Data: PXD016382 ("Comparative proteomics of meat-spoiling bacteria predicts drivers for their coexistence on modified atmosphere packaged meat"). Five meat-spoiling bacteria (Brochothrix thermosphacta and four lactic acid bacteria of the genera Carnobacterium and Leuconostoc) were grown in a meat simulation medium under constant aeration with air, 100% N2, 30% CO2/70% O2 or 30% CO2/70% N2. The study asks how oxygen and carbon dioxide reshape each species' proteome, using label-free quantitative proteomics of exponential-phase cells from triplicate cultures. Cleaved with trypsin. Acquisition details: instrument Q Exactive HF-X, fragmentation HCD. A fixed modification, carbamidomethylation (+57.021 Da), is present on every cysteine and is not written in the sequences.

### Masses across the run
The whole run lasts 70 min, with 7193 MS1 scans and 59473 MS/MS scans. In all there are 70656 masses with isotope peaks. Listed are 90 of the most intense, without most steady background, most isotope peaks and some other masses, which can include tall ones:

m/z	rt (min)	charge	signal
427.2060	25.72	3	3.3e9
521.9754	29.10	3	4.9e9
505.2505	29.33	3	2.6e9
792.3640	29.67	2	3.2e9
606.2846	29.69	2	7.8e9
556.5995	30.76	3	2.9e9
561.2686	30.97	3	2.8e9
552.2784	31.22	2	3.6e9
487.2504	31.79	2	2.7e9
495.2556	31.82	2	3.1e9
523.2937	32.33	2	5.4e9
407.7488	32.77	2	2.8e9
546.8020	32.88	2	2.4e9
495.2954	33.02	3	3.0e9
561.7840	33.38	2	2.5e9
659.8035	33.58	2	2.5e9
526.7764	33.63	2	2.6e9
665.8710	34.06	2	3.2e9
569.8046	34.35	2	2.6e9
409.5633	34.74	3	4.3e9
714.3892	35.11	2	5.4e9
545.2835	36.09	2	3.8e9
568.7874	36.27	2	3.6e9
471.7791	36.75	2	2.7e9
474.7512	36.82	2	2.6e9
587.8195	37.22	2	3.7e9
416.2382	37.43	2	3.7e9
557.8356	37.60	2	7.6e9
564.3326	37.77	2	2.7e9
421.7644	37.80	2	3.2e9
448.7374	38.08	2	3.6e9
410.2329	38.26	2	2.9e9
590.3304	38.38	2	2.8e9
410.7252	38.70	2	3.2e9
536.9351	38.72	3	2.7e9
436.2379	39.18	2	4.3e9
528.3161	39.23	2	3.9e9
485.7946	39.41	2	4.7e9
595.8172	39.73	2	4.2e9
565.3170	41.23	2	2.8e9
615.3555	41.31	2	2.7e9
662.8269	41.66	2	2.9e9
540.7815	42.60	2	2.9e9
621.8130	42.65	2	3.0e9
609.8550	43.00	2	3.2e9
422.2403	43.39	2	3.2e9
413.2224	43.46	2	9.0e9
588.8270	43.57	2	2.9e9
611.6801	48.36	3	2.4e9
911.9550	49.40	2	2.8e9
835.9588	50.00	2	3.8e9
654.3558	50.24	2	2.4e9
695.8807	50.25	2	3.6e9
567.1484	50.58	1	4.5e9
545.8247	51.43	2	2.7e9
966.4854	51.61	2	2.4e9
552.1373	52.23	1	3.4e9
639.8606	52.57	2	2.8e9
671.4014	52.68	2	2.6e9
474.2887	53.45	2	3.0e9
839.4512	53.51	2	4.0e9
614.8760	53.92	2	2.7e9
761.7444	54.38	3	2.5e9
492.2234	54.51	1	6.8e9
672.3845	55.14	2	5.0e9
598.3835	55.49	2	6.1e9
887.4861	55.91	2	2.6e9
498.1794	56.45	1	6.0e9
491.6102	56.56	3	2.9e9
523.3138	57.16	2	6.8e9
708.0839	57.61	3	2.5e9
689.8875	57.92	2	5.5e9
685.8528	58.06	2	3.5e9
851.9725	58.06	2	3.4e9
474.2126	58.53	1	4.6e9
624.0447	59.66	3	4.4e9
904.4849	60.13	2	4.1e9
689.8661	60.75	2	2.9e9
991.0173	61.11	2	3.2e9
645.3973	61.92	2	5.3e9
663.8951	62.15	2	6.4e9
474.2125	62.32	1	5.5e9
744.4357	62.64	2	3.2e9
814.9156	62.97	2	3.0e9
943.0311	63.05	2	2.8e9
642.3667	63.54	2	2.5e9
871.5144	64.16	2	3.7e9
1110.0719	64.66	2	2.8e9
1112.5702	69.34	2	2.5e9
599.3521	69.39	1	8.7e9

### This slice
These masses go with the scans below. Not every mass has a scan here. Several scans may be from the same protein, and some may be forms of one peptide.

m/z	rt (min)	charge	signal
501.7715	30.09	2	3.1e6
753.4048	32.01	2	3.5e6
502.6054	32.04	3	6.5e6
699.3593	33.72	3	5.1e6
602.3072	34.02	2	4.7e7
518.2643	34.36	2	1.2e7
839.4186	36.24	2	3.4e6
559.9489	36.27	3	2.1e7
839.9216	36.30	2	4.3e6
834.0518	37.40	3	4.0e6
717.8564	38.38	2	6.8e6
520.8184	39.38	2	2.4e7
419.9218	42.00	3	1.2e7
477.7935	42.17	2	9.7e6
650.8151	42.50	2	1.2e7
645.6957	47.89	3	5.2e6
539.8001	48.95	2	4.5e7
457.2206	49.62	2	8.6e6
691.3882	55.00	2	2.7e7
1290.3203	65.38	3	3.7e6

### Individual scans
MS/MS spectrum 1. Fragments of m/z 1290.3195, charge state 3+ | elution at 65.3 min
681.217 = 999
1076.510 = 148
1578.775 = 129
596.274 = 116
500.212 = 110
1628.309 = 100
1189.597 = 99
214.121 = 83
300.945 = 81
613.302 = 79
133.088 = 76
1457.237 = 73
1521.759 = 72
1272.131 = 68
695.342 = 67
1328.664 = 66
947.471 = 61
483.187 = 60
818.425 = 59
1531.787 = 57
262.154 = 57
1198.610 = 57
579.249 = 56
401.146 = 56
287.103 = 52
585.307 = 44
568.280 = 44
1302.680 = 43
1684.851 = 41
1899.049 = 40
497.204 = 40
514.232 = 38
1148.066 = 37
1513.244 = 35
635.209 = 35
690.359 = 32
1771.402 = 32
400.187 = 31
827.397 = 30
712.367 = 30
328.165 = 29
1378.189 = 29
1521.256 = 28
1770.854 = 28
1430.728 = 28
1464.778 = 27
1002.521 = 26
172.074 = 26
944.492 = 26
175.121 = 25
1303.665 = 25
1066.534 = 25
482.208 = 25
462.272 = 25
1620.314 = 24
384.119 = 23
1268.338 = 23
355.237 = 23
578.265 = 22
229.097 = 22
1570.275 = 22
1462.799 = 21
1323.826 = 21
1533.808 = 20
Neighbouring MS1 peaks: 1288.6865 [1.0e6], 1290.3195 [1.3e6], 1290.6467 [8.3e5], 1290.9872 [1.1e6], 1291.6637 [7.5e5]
Likeliest peptide: VNNGDIVDQGTVLFTYEDKEVTQLIEEQNNTVSR with an M+1 precursor (very strong)
Source protein: Transporter (CKN69_12595, A0A7Z8CWN0)
Fragment matches: 172.074 is int(NG) | 175.121 is y1 | 214.121 is b2 | 229.097 is int(NN) | 262.154 is y2 | 287.103 is int(NGD) | 328.165 is b3 | 355.237 is int(QLI) | 400.187 is int(NGDI) | 401.146 is int(NNGD) | 462.272 is y4 | 482.208 is b5-H2O | 483.187 is b5-NH3 | 500.212 is b5 | 585.307 is a6 | 596.274 is b6-NH3 | 613.302 is b6 | 690.359 is y6 | 695.342 is b7-NH3 | 712.367 is b7 | 818.425 is y7 | 827.397 is b8 | 944.492 is y16(2+) | 947.471 is y8 | 1066.534 is y18(2+) | 1076.510 is y9 | 1148.066 is y19(2+) | 1189.597 is y10 | 1198.610 is y20(2+) | 1272.131 is y21(2+) | 1302.680 is y11 | 1328.664 is y22(2+) | 1378.189 is y23(2+) | 1430.728 is y12 | 1457.237 is y25(2+) | 1521.256 is y26(2+) | 1521.759 is y26(2+) isotope | 1531.787 is y13 | 1570.275 is y27-NH3(2+) | 1578.775 is y27(2+) | 1628.309 is y28(2+) | 1684.851 is y29(2+) | 1770.854 is y31(2+)

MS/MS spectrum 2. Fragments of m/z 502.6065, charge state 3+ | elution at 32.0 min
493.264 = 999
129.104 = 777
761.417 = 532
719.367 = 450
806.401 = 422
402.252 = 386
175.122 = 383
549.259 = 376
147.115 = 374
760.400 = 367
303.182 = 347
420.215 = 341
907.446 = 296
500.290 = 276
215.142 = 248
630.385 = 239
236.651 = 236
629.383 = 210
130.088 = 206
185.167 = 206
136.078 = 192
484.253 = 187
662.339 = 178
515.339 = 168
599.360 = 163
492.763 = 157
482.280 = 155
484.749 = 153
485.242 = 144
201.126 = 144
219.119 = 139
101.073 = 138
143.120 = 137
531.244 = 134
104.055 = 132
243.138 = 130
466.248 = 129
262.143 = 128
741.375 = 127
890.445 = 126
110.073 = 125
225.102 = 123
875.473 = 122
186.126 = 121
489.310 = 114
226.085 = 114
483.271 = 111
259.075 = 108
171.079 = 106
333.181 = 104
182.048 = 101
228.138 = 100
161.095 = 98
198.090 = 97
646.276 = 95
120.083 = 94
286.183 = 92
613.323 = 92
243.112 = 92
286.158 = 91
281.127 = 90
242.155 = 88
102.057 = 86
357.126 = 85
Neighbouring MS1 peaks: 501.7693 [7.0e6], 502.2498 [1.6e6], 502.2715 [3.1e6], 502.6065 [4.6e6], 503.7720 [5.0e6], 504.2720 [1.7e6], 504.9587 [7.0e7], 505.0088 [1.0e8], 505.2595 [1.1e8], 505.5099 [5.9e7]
Likeliest peptide: GKNTVVTSGLESADK (very strong)
Source protein: Transporter (CKN69_12595, A0A7Z8CWN0)
Fragment matches: 102.057 is immonium E | 129.104 is y1-H2O | 130.088 is y1-NH3 | 147.115 is y1 | 186.126 is b2 | 262.143 is y2 | 333.181 is y3 | 420.215 is y4 | 482.280 is b5-H2O | 500.290 is b5 | 531.244 is y5-H2O | 549.259 is y5 | 599.360 is b6 | 662.339 is y6 | 719.367 is y7 | 806.401 is y8 | 907.446 is y9

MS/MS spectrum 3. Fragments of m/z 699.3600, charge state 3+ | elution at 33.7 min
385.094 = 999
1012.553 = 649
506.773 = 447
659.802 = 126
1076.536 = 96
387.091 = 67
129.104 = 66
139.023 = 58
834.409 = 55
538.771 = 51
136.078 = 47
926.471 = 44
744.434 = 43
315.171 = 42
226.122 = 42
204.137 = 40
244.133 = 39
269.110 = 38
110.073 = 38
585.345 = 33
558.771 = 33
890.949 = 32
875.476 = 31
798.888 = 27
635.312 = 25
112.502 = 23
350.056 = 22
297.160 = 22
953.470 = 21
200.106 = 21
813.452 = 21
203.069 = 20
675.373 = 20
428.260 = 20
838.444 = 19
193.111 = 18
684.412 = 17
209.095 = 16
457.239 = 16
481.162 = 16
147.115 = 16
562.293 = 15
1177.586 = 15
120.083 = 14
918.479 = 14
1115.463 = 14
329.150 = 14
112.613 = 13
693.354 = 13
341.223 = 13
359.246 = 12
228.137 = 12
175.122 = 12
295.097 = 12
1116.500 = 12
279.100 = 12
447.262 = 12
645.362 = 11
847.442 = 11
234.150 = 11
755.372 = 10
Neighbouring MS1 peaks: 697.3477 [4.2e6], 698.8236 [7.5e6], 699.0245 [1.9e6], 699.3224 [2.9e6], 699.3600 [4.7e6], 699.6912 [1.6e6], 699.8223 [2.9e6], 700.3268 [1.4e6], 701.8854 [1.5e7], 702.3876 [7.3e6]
Likeliest peptide: DKAIASFNATPEEERTTSK with an M+1 precursor (strong)
Source protein: Transporter (CKN69_12595, A0A7Z8CWN0)
Fragment matches: 120.083 is immonium F | 129.104 is y1-H2O | 147.115 is y1 | 226.122 is b2-H2O | 234.150 is y2 | 244.133 is b2 | 297.160 is b3-H2O | 315.171 is b3 | 428.260 is b4 | 538.771 is y9(2+) | 693.354 is prec-NH3(3+) | 755.372 is y13(2+) | 798.888 is y14(2+) | 834.409 is y15(2+) | 847.442 is b8 | 890.949 is y16(2+) | 918.479 is b9 | 926.471 is y17(2+) | 1076.536 is y9 | 1177.586 is y10

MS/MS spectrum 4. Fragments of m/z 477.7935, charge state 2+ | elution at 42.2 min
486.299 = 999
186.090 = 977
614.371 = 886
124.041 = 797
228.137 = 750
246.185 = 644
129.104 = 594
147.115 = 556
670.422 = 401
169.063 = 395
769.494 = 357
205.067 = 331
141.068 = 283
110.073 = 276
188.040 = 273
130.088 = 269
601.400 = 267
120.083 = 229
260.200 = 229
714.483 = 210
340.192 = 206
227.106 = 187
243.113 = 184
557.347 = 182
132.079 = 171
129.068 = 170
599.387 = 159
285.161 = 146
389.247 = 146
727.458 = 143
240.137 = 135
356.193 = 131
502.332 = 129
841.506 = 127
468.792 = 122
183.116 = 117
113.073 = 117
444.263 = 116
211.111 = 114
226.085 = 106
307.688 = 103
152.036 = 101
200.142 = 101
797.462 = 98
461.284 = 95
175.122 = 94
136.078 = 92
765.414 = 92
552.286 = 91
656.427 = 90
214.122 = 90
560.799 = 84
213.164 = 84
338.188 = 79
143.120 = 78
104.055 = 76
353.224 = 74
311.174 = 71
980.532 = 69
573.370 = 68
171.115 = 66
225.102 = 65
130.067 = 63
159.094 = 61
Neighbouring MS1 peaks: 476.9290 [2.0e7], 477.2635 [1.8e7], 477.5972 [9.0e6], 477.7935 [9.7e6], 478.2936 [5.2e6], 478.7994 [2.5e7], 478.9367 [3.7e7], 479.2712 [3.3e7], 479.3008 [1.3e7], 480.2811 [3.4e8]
Likeliest peptide: GQVAIPEIK (very strong)
Source protein: Transporter (CKN69_12595, A0A7Z8CWN0)
Fragment matches: 129.104 is y1-H2O | 130.088 is y1-NH3 | 147.115 is y1 | 169.063 is b2-NH3 | 186.090 is b2 | 260.200 is y2 | 285.161 is b3 | 338.188 is b4-H2O | 340.192 is int(IPE) | 356.193 is b4 | 389.247 is y3 | 468.792 is prec-H2O(2+) | 486.299 is y4 | 599.387 is y5 | 670.422 is y6 | 769.494 is y7

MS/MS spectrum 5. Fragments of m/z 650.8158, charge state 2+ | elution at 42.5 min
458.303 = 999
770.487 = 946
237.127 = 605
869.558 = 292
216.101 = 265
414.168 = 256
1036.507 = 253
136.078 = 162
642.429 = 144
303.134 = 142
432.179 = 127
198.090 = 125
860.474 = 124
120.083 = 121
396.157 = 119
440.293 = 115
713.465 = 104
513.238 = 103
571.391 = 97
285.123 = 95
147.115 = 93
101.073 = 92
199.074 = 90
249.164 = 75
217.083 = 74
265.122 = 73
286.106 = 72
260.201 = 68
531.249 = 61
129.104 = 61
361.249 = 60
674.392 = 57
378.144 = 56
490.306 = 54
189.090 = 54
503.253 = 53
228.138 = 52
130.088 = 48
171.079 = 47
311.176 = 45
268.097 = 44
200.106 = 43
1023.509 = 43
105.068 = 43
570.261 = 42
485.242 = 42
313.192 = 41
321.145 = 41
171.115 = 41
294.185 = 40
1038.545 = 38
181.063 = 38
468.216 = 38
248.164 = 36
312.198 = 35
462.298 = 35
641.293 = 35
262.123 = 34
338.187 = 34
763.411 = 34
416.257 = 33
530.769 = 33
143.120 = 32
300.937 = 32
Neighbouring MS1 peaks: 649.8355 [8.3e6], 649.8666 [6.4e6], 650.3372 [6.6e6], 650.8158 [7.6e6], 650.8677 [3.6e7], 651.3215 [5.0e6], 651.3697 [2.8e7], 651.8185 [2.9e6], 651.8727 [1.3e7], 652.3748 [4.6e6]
Likeliest peptide: TYGSEDWTLTK (very strong)
Source protein: Lipoprotein (CKN69_01035, A0A2R8A0K4)
Fragment matches: 129.104 is y1-H2O | 130.088 is y1-NH3 | 136.078 is immonium Y | 147.115 is y1 | 237.127 is a2 | 248.164 is y2 | 265.122 is b2 | 361.249 is y3 | 462.298 is y4 | 763.411 is y6 | 1036.507 is y9
Further peaks fit a co-eluting peptide: ESSQVGAAIPTLK/2 at m/z 650.87, with 217.083 is b2 | 260.201 is y2 | 432.179 is b4 | 458.303 is y4 | 531.249 is b5 | 571.391 is y5 | 642.429 is y6 | 713.465 is y7 | 770.487 is y8 | 869.558 is y9

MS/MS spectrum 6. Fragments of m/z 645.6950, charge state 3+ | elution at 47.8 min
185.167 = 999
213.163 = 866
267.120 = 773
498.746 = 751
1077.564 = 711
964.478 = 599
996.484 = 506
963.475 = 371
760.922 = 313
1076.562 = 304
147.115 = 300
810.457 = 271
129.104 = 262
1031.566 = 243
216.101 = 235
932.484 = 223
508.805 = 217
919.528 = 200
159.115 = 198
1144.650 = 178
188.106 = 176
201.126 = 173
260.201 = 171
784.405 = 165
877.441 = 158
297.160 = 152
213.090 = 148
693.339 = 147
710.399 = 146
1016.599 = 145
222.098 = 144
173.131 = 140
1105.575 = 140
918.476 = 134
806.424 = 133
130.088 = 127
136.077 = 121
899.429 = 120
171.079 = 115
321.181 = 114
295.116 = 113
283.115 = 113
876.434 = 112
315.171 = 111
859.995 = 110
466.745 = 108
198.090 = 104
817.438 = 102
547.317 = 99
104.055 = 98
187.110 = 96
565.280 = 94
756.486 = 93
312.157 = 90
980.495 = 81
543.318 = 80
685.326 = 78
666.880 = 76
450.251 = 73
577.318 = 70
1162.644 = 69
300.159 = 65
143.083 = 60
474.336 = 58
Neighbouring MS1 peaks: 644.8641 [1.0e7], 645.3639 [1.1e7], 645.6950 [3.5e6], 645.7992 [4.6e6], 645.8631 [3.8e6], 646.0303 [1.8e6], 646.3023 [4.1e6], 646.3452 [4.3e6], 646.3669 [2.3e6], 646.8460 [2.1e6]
Likeliest peptide: NTVVTSGLESADKVIVSSK with an M+1 precursor (strong)
Source protein: Transporter (CKN69_12595, A0A7Z8CWN0)
Fragment matches: 129.104 is y1-H2O | 130.088 is y1-NH3 | 147.115 is y1 | 188.106 is a2 | 198.090 is b2-H2O | 216.101 is b2 | 297.160 is b3-H2O | 315.171 is b3 | 321.181 is y3 | 666.880 is y13(2+) | 710.399 is y14(2+) | 760.922 is y15(2+) | 810.457 is y16(2+) | 859.995 is y17(2+) | 1162.644 is y11

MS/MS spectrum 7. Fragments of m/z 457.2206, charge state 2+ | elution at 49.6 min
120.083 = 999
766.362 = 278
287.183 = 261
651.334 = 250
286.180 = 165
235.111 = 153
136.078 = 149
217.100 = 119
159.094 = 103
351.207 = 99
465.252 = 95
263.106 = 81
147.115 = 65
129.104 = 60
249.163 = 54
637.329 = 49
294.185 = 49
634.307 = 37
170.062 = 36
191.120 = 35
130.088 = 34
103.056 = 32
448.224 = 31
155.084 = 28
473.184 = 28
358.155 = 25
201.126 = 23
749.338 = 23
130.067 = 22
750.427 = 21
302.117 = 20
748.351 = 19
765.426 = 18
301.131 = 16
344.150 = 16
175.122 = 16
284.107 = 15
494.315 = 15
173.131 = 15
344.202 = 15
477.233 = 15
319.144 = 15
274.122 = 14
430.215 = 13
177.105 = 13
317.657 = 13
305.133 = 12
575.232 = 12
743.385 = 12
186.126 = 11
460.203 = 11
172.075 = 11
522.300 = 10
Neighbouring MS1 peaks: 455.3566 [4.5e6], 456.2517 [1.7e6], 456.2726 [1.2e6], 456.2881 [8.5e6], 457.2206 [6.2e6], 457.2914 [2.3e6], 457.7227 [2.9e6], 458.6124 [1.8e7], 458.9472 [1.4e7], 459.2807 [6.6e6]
Likeliest peptide: FDWNGFK (very strong)
Source protein: Lipoprotein (CKN69_01035, A0A2R8A0K4)
Fragment matches: 120.083 is immonium F | 129.104 is y1-H2O | 130.088 is y1-NH3 | 147.115 is y1 | 159.094 is immonium W | 172.075 is int(NG) | 235.111 is a2 | 263.106 is b2 | 274.122 is int(DW-CO) | 294.185 is y2 | 301.131 is int(WN) | 302.117 is int(DW) | 317.657 is y5-NH3(2+) | 319.144 is int(NGF) | 351.207 is y3 | 358.155 is int(WNG) | 448.224 is y4-NH3 | 465.252 is y4 | 473.184 is int(DWNG) | 634.307 is y5-NH3 | 651.334 is y5 | 748.351 is y6-H2O | 749.338 is y6-NH3 | 766.362 is y6

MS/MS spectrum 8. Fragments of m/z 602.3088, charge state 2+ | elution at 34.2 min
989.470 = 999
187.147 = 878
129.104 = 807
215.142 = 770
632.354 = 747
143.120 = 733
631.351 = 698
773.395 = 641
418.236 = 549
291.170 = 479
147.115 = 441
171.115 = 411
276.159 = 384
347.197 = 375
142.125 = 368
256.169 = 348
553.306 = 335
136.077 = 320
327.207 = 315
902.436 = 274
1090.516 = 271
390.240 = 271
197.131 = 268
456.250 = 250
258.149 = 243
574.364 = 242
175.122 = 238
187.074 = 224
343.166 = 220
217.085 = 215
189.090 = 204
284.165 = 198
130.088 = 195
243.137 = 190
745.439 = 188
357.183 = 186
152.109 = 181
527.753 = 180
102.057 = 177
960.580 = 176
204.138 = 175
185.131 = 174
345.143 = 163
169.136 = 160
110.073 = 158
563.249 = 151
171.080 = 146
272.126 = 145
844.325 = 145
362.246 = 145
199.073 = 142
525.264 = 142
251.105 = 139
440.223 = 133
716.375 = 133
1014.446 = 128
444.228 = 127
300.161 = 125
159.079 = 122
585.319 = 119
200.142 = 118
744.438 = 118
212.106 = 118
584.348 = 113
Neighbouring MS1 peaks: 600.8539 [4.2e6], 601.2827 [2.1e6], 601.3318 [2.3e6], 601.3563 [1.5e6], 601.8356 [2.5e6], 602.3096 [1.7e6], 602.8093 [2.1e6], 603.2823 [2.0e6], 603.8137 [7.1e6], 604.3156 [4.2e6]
Likeliest peptide: LTSEGYYVSGK (very strong)
Source protein: Transporter (CKN69_12595, A0A7Z8CWN0)
Fragment matches: 102.057 is immonium E | 129.104 is y1-H2O | 130.088 is y1-NH3 | 136.077 is immonium Y | 147.115 is y1 | 187.147 is a2 | 197.131 is b2-H2O | 204.138 is y2 | 215.142 is b2 | 284.165 is b3-H2O | 291.170 is y3 | 390.240 is y4 | 553.306 is y5 | 716.375 is y6 | 773.395 is y7 | 902.436 is y8 | 989.470 is y9 | 1090.516 is y10

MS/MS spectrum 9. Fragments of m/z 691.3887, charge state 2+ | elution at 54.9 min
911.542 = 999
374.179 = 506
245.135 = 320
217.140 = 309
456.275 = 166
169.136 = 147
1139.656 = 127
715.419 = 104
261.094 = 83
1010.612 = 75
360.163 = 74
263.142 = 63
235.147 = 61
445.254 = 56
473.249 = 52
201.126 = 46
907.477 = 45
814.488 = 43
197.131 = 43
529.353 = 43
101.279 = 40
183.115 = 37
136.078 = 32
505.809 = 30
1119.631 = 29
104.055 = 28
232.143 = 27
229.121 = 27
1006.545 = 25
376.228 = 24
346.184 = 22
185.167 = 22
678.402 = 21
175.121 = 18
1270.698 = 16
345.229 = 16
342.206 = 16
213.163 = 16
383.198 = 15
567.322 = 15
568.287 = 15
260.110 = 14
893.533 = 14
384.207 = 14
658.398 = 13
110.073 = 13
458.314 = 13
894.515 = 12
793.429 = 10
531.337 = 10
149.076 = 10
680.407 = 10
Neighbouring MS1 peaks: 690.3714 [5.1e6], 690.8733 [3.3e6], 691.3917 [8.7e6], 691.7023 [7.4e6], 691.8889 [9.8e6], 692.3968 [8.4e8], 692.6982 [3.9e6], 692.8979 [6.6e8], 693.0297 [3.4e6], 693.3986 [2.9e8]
Likeliest peptide: YVLVNDFGSVIR (strong)
Source protein: Transporter (CKN69_12595, A0A7Z8CWN0)
Fragment matches: 136.078 is immonium Y | 175.121 is y1 | 235.147 is a2 | 245.135 is b2-H2O | 263.142 is b2 | 376.228 is b3 | 531.337 is y5 | 678.402 is y6 | 793.429 is y7 | 907.477 is y8 | 1006.545 is y9 | 1119.631 is y10

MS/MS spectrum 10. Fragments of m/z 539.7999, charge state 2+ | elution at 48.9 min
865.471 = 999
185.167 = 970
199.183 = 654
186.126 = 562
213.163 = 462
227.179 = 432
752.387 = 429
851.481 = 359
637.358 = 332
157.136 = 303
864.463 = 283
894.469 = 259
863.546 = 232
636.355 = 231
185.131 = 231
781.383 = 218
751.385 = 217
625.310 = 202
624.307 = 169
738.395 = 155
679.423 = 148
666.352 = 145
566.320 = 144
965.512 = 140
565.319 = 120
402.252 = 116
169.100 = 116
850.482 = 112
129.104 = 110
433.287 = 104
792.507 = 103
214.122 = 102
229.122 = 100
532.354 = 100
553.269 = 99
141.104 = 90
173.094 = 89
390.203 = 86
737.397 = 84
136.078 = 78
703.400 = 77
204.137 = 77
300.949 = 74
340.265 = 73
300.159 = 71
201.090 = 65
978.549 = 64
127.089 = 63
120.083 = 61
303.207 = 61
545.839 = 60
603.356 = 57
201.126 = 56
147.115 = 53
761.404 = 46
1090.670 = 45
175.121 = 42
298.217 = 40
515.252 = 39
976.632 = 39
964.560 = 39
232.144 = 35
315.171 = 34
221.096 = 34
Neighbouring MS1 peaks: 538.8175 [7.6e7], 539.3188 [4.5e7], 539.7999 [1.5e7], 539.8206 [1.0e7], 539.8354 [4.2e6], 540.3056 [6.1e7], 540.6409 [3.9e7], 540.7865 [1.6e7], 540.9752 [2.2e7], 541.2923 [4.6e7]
Likeliest peptide: LALDSFEGVK (strong)
Source protein: Transporter (CKN69_12595, A0A7Z8CWN0)
Fragment matches: 120.083 is immonium F | 129.104 is y1-H2O | 147.115 is y1 | 157.136 is a2 | 185.131 is b2 | 298.217 is b3 | 303.207 is y3 | 666.352 is y6 | 781.383 is y7 | 894.469 is y8 | 965.512 is y9
Further peaks fit a co-eluting peptide: IILIAYGEGK/2 at m/z 538.83, with 204.137 is y2 | 227.179 is b2 | 340.265 is b3 | 390.203 is y4 | 553.269 is y5 | 624.307 is y6 | 737.397 is y7 | 850.482 is y8

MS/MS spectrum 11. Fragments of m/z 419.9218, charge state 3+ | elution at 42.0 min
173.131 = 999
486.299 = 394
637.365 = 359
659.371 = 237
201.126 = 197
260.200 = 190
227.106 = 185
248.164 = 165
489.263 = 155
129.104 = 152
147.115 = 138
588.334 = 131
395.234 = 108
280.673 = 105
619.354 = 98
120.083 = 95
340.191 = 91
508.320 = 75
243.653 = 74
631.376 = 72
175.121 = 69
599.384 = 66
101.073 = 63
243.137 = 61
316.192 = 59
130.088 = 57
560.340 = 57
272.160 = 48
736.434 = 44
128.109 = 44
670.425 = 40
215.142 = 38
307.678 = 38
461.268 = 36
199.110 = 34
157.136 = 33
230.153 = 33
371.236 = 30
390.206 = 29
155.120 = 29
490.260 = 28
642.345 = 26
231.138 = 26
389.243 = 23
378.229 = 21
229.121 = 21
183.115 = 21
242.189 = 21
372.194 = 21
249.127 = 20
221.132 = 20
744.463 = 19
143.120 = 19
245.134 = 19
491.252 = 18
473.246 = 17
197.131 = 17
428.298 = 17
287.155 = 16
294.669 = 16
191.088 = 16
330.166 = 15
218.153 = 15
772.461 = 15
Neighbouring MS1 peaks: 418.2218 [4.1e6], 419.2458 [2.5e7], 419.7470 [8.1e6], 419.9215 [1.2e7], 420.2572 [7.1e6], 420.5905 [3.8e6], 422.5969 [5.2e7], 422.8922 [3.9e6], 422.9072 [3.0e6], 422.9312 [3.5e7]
Against scan 4, this peptide measures about 303.17 Da heavier. Shared peaks include scan 4's y1, y2, y3, y4, y5 and y6. Shifted by that mass: scan 4's b2 to 489.263 (b4 here), b3 to 588.334 (b5 here), b4 to 659.371 (b6 here).
Likeliest peptide: FRGQVAIPEIK (very strong)
Source protein: Transporter (CKN69_12595, A0A7Z8CWN0)
Fragment matches: 101.073 is immonium Q | 120.083 is immonium F | 129.104 is y1-H2O | 130.088 is y1-NH3 | 147.115 is y1 | 242.189 is y2-H2O | 243.653 is y4(2+) | 245.134 is b4(2+) | 260.200 is y2 | 287.155 is b2-NH3 | 294.669 is b5(2+) | 340.191 is int(IPE) | 371.236 is y3-H2O | 389.243 is y3 | 461.268 is a4 | 486.299 is y4 | 489.263 is b4 | 560.340 is a5 | 588.334 is b5 | 599.384 is y5 | 631.376 is a6 | 642.345 is b6-NH3 | 659.371 is b6 | 670.425 is y6 | 744.463 is a7 | 772.461 is b7
Further peaks fit a co-eluting peptide: TVELFTK/2 at m/z 419.24, with 201.126 is b2 | 248.164 is y2 | 395.234 is y3 | 508.320 is y4 | 637.365 is y5 | 736.434 is y6

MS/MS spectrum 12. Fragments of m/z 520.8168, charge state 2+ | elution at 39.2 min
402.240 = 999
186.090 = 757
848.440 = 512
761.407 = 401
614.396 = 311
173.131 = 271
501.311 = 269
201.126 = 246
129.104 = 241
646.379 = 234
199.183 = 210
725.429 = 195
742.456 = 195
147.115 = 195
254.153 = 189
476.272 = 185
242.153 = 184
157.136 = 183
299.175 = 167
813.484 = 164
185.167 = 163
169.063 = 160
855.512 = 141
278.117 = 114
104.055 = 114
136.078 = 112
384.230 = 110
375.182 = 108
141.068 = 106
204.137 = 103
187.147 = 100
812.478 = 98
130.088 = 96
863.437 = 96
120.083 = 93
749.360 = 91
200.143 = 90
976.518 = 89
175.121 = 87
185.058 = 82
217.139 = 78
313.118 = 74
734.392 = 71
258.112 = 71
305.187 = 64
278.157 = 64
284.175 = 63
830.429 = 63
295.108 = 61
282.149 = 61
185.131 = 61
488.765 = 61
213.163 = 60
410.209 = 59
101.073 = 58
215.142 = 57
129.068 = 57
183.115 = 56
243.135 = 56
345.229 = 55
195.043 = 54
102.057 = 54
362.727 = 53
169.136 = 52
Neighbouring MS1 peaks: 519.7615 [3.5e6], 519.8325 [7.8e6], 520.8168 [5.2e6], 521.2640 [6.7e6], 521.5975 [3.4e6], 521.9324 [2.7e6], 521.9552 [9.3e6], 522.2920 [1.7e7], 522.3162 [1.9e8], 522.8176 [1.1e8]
Likeliest peptide: ANIQIVPTGK (very strong)
Source protein: Transporter (CKN69_12595, A0A7Z8CWN0)
Fragment matches: 101.073 is immonium Q | 129.104 is y1-H2O | 130.088 is y1-NH3 | 147.115 is y1 | 169.063 is b2-NH3 | 185.167 is int(IV-CO) | 186.090 is b2 | 204.137 is y2 | 213.163 is int(IV) | 242.153 is y5-H2O(2+) | 282.149 is b3-NH3 | 299.175 is b3 | 305.187 is y3 | 362.727 is y7-H2O(2+) | 384.230 is y4-H2O | 402.240 is y4 | 410.209 is b4-NH3 | 501.311 is y5 | 614.396 is y6 | 725.429 is y7-NH3 | 742.456 is y7

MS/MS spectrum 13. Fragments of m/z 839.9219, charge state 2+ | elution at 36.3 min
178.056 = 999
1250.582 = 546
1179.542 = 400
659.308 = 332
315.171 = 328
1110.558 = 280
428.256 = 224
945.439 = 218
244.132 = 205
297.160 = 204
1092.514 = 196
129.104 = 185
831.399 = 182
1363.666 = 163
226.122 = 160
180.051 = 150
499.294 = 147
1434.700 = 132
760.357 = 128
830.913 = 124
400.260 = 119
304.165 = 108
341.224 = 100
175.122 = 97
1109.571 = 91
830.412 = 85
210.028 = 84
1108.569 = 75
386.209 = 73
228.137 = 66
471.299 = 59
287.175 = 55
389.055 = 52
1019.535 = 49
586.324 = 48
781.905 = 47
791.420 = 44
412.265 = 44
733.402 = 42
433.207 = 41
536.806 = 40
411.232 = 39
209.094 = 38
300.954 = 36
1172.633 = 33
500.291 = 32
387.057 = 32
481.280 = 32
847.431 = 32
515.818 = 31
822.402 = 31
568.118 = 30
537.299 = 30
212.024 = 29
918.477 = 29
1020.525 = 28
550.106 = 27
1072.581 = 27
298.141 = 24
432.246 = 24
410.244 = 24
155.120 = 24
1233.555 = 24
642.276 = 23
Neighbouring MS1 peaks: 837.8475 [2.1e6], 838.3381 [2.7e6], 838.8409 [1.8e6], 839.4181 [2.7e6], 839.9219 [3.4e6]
Likeliest peptide: DKAIASFNATPEEER with an M+1 precursor (very strong)
Source protein: Transporter (CKN69_12595, A0A7Z8CWN0)
Fragment matches: 175.122 is y1 | 226.122 is b2-H2O | 244.132 is b2 | 287.175 is a3 | 297.160 is b3-H2O | 298.141 is b3-NH3 | 304.165 is y2 | 315.171 is b3 | 400.260 is a4 | 410.244 is b4-H2O | 411.232 is b4-NH3 | 428.256 is b4 | 433.207 is y3 | 471.299 is a5 | 481.280 is b5-H2O | 499.294 is b5 | 586.324 is b6 | 642.276 is y5-NH3 | 659.308 is y5 | 733.402 is b7 | 760.357 is y6 | 781.905 is y14(2+) | 830.412 is prec-H2O(2+) | 830.913 is prec-NH3(2+) | 831.399 is y7 | 918.477 is b9 | 945.439 is y8 | 1019.535 is b10 | 1092.514 is y9 | 1179.542 is y10 | 1233.555 is y11-NH3 | 1250.582 is y11 | 1363.666 is y12 | 1434.700 is y13

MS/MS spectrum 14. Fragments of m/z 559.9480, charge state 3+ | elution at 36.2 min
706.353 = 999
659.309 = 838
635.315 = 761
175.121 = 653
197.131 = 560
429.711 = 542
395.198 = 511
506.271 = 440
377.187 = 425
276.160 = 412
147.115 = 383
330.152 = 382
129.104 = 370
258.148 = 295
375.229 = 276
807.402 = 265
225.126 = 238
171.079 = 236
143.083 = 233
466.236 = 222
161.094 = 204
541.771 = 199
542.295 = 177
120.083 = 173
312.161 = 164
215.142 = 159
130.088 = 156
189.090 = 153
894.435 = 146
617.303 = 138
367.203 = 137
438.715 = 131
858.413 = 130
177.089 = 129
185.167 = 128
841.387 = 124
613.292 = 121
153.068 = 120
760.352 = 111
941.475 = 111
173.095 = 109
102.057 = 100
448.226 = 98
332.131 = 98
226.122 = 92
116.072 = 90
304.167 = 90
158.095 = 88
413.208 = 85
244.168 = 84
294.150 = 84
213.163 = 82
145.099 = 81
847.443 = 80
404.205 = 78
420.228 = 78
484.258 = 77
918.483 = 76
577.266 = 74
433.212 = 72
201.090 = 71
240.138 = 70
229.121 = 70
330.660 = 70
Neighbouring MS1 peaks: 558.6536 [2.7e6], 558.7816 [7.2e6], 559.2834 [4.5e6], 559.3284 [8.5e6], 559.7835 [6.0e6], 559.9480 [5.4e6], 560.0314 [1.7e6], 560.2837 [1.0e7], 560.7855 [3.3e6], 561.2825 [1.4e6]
Likeliest peptide: DKAIASFNATPEEER (very strong)
Source protein: Transporter (CKN69_12595, A0A7Z8CWN0)
Fragment matches: 102.057 is immonium E | 120.083 is immonium F | 158.095 is y1-NH3 | 175.121 is y1 | 226.122 is b2-H2O | 304.167 is y2 | 330.152 is y5(2+) | 367.203 is b7(2+) | 433.212 is y3 | 659.309 is y5 | 760.352 is y6 | 847.443 is b8 | 918.483 is b9

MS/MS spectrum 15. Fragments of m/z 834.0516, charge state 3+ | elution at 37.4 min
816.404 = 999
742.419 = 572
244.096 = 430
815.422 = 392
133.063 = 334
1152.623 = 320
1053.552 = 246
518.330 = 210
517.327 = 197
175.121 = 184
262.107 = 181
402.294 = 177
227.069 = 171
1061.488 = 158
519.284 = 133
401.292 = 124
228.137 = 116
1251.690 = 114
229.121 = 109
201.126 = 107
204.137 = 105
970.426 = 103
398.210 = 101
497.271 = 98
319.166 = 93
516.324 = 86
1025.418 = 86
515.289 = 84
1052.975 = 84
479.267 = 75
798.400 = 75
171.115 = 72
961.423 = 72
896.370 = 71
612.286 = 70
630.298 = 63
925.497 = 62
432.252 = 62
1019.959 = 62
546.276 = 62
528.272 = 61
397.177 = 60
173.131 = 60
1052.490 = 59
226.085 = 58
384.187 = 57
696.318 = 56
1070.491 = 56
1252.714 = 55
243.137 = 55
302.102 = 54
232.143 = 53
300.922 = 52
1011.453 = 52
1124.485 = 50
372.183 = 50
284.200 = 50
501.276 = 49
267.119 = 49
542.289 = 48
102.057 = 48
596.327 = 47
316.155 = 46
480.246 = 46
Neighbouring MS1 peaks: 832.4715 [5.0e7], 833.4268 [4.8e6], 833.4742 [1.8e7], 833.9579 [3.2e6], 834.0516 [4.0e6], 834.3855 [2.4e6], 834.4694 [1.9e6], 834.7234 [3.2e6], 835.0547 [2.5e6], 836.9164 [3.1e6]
Likeliest peptide: EGDLLEGDHSDKTDAANGNVTVEN (strong)
Source protein: a variant or close relative of Transporter (CKN69_12595, A0A7Z8CWN0)
Fragment matches: 102.057 is a1 | 133.063 is y1 | 244.096 is y2-H2O | 262.107 is y2 | 302.102 is b3 | 397.177 is b4-H2O | 528.272 is b5 | 696.318 is b7-H2O | 961.423 is b19-H2O(2+) | 970.426 is b19(2+) | 1011.453 is b20-NH3(2+) | 1019.959 is b20(2+) | 1061.488 is b21-H2O(2+) | 1070.491 is b21(2+)

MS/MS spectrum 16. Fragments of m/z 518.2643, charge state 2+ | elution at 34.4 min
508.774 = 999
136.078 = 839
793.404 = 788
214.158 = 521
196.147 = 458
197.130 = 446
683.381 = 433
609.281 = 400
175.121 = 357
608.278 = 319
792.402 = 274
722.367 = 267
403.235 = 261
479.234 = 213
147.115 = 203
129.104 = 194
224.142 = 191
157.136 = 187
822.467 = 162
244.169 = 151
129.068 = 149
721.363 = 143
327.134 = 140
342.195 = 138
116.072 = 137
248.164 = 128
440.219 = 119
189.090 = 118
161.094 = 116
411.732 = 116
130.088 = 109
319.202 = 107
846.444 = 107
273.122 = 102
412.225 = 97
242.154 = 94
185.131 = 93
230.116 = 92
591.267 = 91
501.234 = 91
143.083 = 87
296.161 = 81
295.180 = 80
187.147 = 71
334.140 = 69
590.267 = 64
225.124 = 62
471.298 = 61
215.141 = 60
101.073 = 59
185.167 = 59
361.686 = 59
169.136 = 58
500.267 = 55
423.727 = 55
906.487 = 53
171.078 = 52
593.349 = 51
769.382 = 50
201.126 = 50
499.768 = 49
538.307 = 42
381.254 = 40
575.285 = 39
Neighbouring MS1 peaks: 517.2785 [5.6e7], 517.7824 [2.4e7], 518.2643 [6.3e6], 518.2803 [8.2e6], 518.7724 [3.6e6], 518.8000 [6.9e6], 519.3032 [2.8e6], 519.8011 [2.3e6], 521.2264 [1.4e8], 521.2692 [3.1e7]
Likeliest peptide: STYPDNLPK with an M+1 precursor (strong)
Source protein: Lipoprotein (CKN69_01035, A0A2R8A0K4)
Fragment matches: 129.104 is y1-H2O | 130.088 is y1-NH3 | 136.078 is immonium Y | 147.115 is y1 | 161.094 is a2 | 171.078 is b2-H2O | 189.090 is b2 | 244.169 is y2 | 327.134 is int(PDN) | 334.140 is b3-H2O | 342.195 is y6(2+) | 423.727 is y7(2+) | 440.219 is int(PDNL) | 471.298 is y4 | 683.381 is y6 | 846.444 is y7

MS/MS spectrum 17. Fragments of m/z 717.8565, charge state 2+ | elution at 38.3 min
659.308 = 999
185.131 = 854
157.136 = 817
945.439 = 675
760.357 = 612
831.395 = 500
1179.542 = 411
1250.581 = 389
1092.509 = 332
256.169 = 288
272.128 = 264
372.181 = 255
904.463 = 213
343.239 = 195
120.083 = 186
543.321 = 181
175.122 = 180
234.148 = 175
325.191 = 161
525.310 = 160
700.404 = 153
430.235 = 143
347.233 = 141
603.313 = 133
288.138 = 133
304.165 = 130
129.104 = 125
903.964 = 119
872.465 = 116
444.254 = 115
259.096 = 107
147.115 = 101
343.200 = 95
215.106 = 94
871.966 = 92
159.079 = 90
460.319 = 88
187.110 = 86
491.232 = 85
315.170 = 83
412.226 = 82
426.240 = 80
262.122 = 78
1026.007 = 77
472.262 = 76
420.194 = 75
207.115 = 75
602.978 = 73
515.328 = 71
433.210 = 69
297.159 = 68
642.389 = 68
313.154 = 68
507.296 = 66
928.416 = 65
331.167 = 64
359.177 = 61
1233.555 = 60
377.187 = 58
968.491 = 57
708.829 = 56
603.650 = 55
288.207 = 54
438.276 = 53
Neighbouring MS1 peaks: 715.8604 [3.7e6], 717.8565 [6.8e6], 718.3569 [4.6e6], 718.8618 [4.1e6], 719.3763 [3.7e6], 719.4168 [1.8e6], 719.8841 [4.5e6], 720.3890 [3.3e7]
Compared with scan 14, the neutral mass is about 243.12 Da lighter. Recurring here: scan 14's y1, y2, y3, y5 and y6.
Likeliest peptide: AIASFNATPEEER (very strong)
Source protein: Transporter (CKN69_12595, A0A7Z8CWN0)
Fragment matches: 120.083 is immonium F | 157.136 is a2 | 159.079 is int(AS) | 175.122 is y1 | 185.131 is b2 | 256.169 is b3 | 259.096 is int(EE) | 262.122 is int(FN) | 304.165 is y2 | 325.191 is b4-H2O | 343.200 is b4 | 420.194 is int(ASFN) | 433.210 is y3 | 472.262 is b5-H2O | 659.308 is y5 | 760.357 is y6 | 831.395 is y7 | 928.416 is y8-NH3 | 945.439 is y8 | 1092.509 is y9 | 1179.542 is y10 | 1233.555 is y11-NH3 | 1250.581 is y11

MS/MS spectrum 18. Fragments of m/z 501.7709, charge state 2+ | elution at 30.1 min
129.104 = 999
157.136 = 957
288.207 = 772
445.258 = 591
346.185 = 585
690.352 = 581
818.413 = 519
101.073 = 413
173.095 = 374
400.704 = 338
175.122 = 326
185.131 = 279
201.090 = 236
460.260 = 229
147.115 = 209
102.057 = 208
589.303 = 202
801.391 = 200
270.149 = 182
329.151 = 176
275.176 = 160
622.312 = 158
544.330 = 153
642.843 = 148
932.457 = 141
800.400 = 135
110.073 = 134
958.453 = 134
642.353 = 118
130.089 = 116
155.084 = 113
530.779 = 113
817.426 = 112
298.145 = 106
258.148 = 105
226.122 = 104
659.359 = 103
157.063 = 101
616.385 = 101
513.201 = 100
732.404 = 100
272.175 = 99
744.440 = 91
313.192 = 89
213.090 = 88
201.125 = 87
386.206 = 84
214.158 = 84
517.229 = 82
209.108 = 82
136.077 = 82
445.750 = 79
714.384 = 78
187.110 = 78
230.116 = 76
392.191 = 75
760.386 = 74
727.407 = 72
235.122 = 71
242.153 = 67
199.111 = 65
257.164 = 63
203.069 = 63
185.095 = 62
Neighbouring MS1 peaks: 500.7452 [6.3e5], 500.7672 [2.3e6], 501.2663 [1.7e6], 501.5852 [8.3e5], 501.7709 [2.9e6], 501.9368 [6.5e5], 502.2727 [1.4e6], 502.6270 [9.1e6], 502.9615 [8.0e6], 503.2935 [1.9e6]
Likeliest peptide: AIQTEGDIR (very strong)
Source protein: Transporter (CKN69_12595, A0A7Z8CWN0)
Fragment matches: 101.073 is immonium Q | 102.057 is immonium E | 157.136 is a2 | 175.122 is y1 | 185.131 is b2 | 288.207 is y2 | 313.192 is b3 | 386.206 is y3-NH3 | 400.704 is y7-H2O(2+) | 460.260 is y4 | 589.303 is y5 | 690.352 is y6 | 800.400 is y7-H2O | 801.391 is y7-NH3 | 818.413 is y7

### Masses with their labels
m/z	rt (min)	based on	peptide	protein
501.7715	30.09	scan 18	AIQTEGDIR	Transporter (A0A7Z8CWN0)
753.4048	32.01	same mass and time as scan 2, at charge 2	GKNTVVTSGLESADK	Transporter (A0A7Z8CWN0)
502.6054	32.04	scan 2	GKNTVVTSGLESADK	Transporter (A0A7Z8CWN0)
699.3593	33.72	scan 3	DKAIASFNATPEEERTTSK with an M+1 precursor	Transporter (A0A7Z8CWN0)
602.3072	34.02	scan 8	LTSEGYYVSGK	Transporter (A0A7Z8CWN0)
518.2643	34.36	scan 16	STYPDNLPK with an M+1 precursor	Lipoprotein (A0A2R8A0K4)
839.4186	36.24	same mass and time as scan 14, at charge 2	DKAIASFNATPEEER	Transporter (A0A7Z8CWN0)
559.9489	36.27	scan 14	DKAIASFNATPEEER	Transporter (A0A7Z8CWN0)
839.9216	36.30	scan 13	DKAIASFNATPEEER with an M+1 precursor	Transporter (A0A7Z8CWN0)
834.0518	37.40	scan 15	EGDLLEGDHSDKTDAANGNVTVEN	a variant or close relative of Transporter (A0A7Z8CWN0)
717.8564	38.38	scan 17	AIASFNATPEEER	Transporter (A0A7Z8CWN0)
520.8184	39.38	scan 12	ANIQIVPTGK	Transporter (A0A7Z8CWN0)
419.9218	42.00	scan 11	FRGQVAIPEIK	Transporter (A0A7Z8CWN0)
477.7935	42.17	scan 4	GQVAIPEIK	Transporter (A0A7Z8CWN0)
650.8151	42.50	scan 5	TYGSEDWTLTK	Lipoprotein (A0A2R8A0K4)
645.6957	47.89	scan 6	NTVVTSGLESADKVIVSSK with an M+1 precursor	Transporter (A0A7Z8CWN0)
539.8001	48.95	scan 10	LALDSFEGVK	Transporter (A0A7Z8CWN0)
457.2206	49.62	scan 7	FDWNGFK	Lipoprotein (A0A2R8A0K4)
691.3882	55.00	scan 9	YVLVNDFGSVIR	Transporter (A0A7Z8CWN0)
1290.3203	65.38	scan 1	VNNGDIVDQGTVLFTYEDKEVTQLIEEQNNTVSR with an M+1 precursor	Transporter (A0A7Z8CWN0)

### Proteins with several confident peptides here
- Scans 1, 2, 3, 4, 6, 8, 9, 10, 11, 12, 13, 14, 15, 17 and 18: 14 peptides of Transporter (CKN69_12595, A0A7Z8CWN0) or of its close relatives.
- Scans 5, 7 and 16: 3 peptides of Lipoprotein (CKN69_01035, A0A2R8A0K4). These scans cover residues 56-82 of its 196 residues.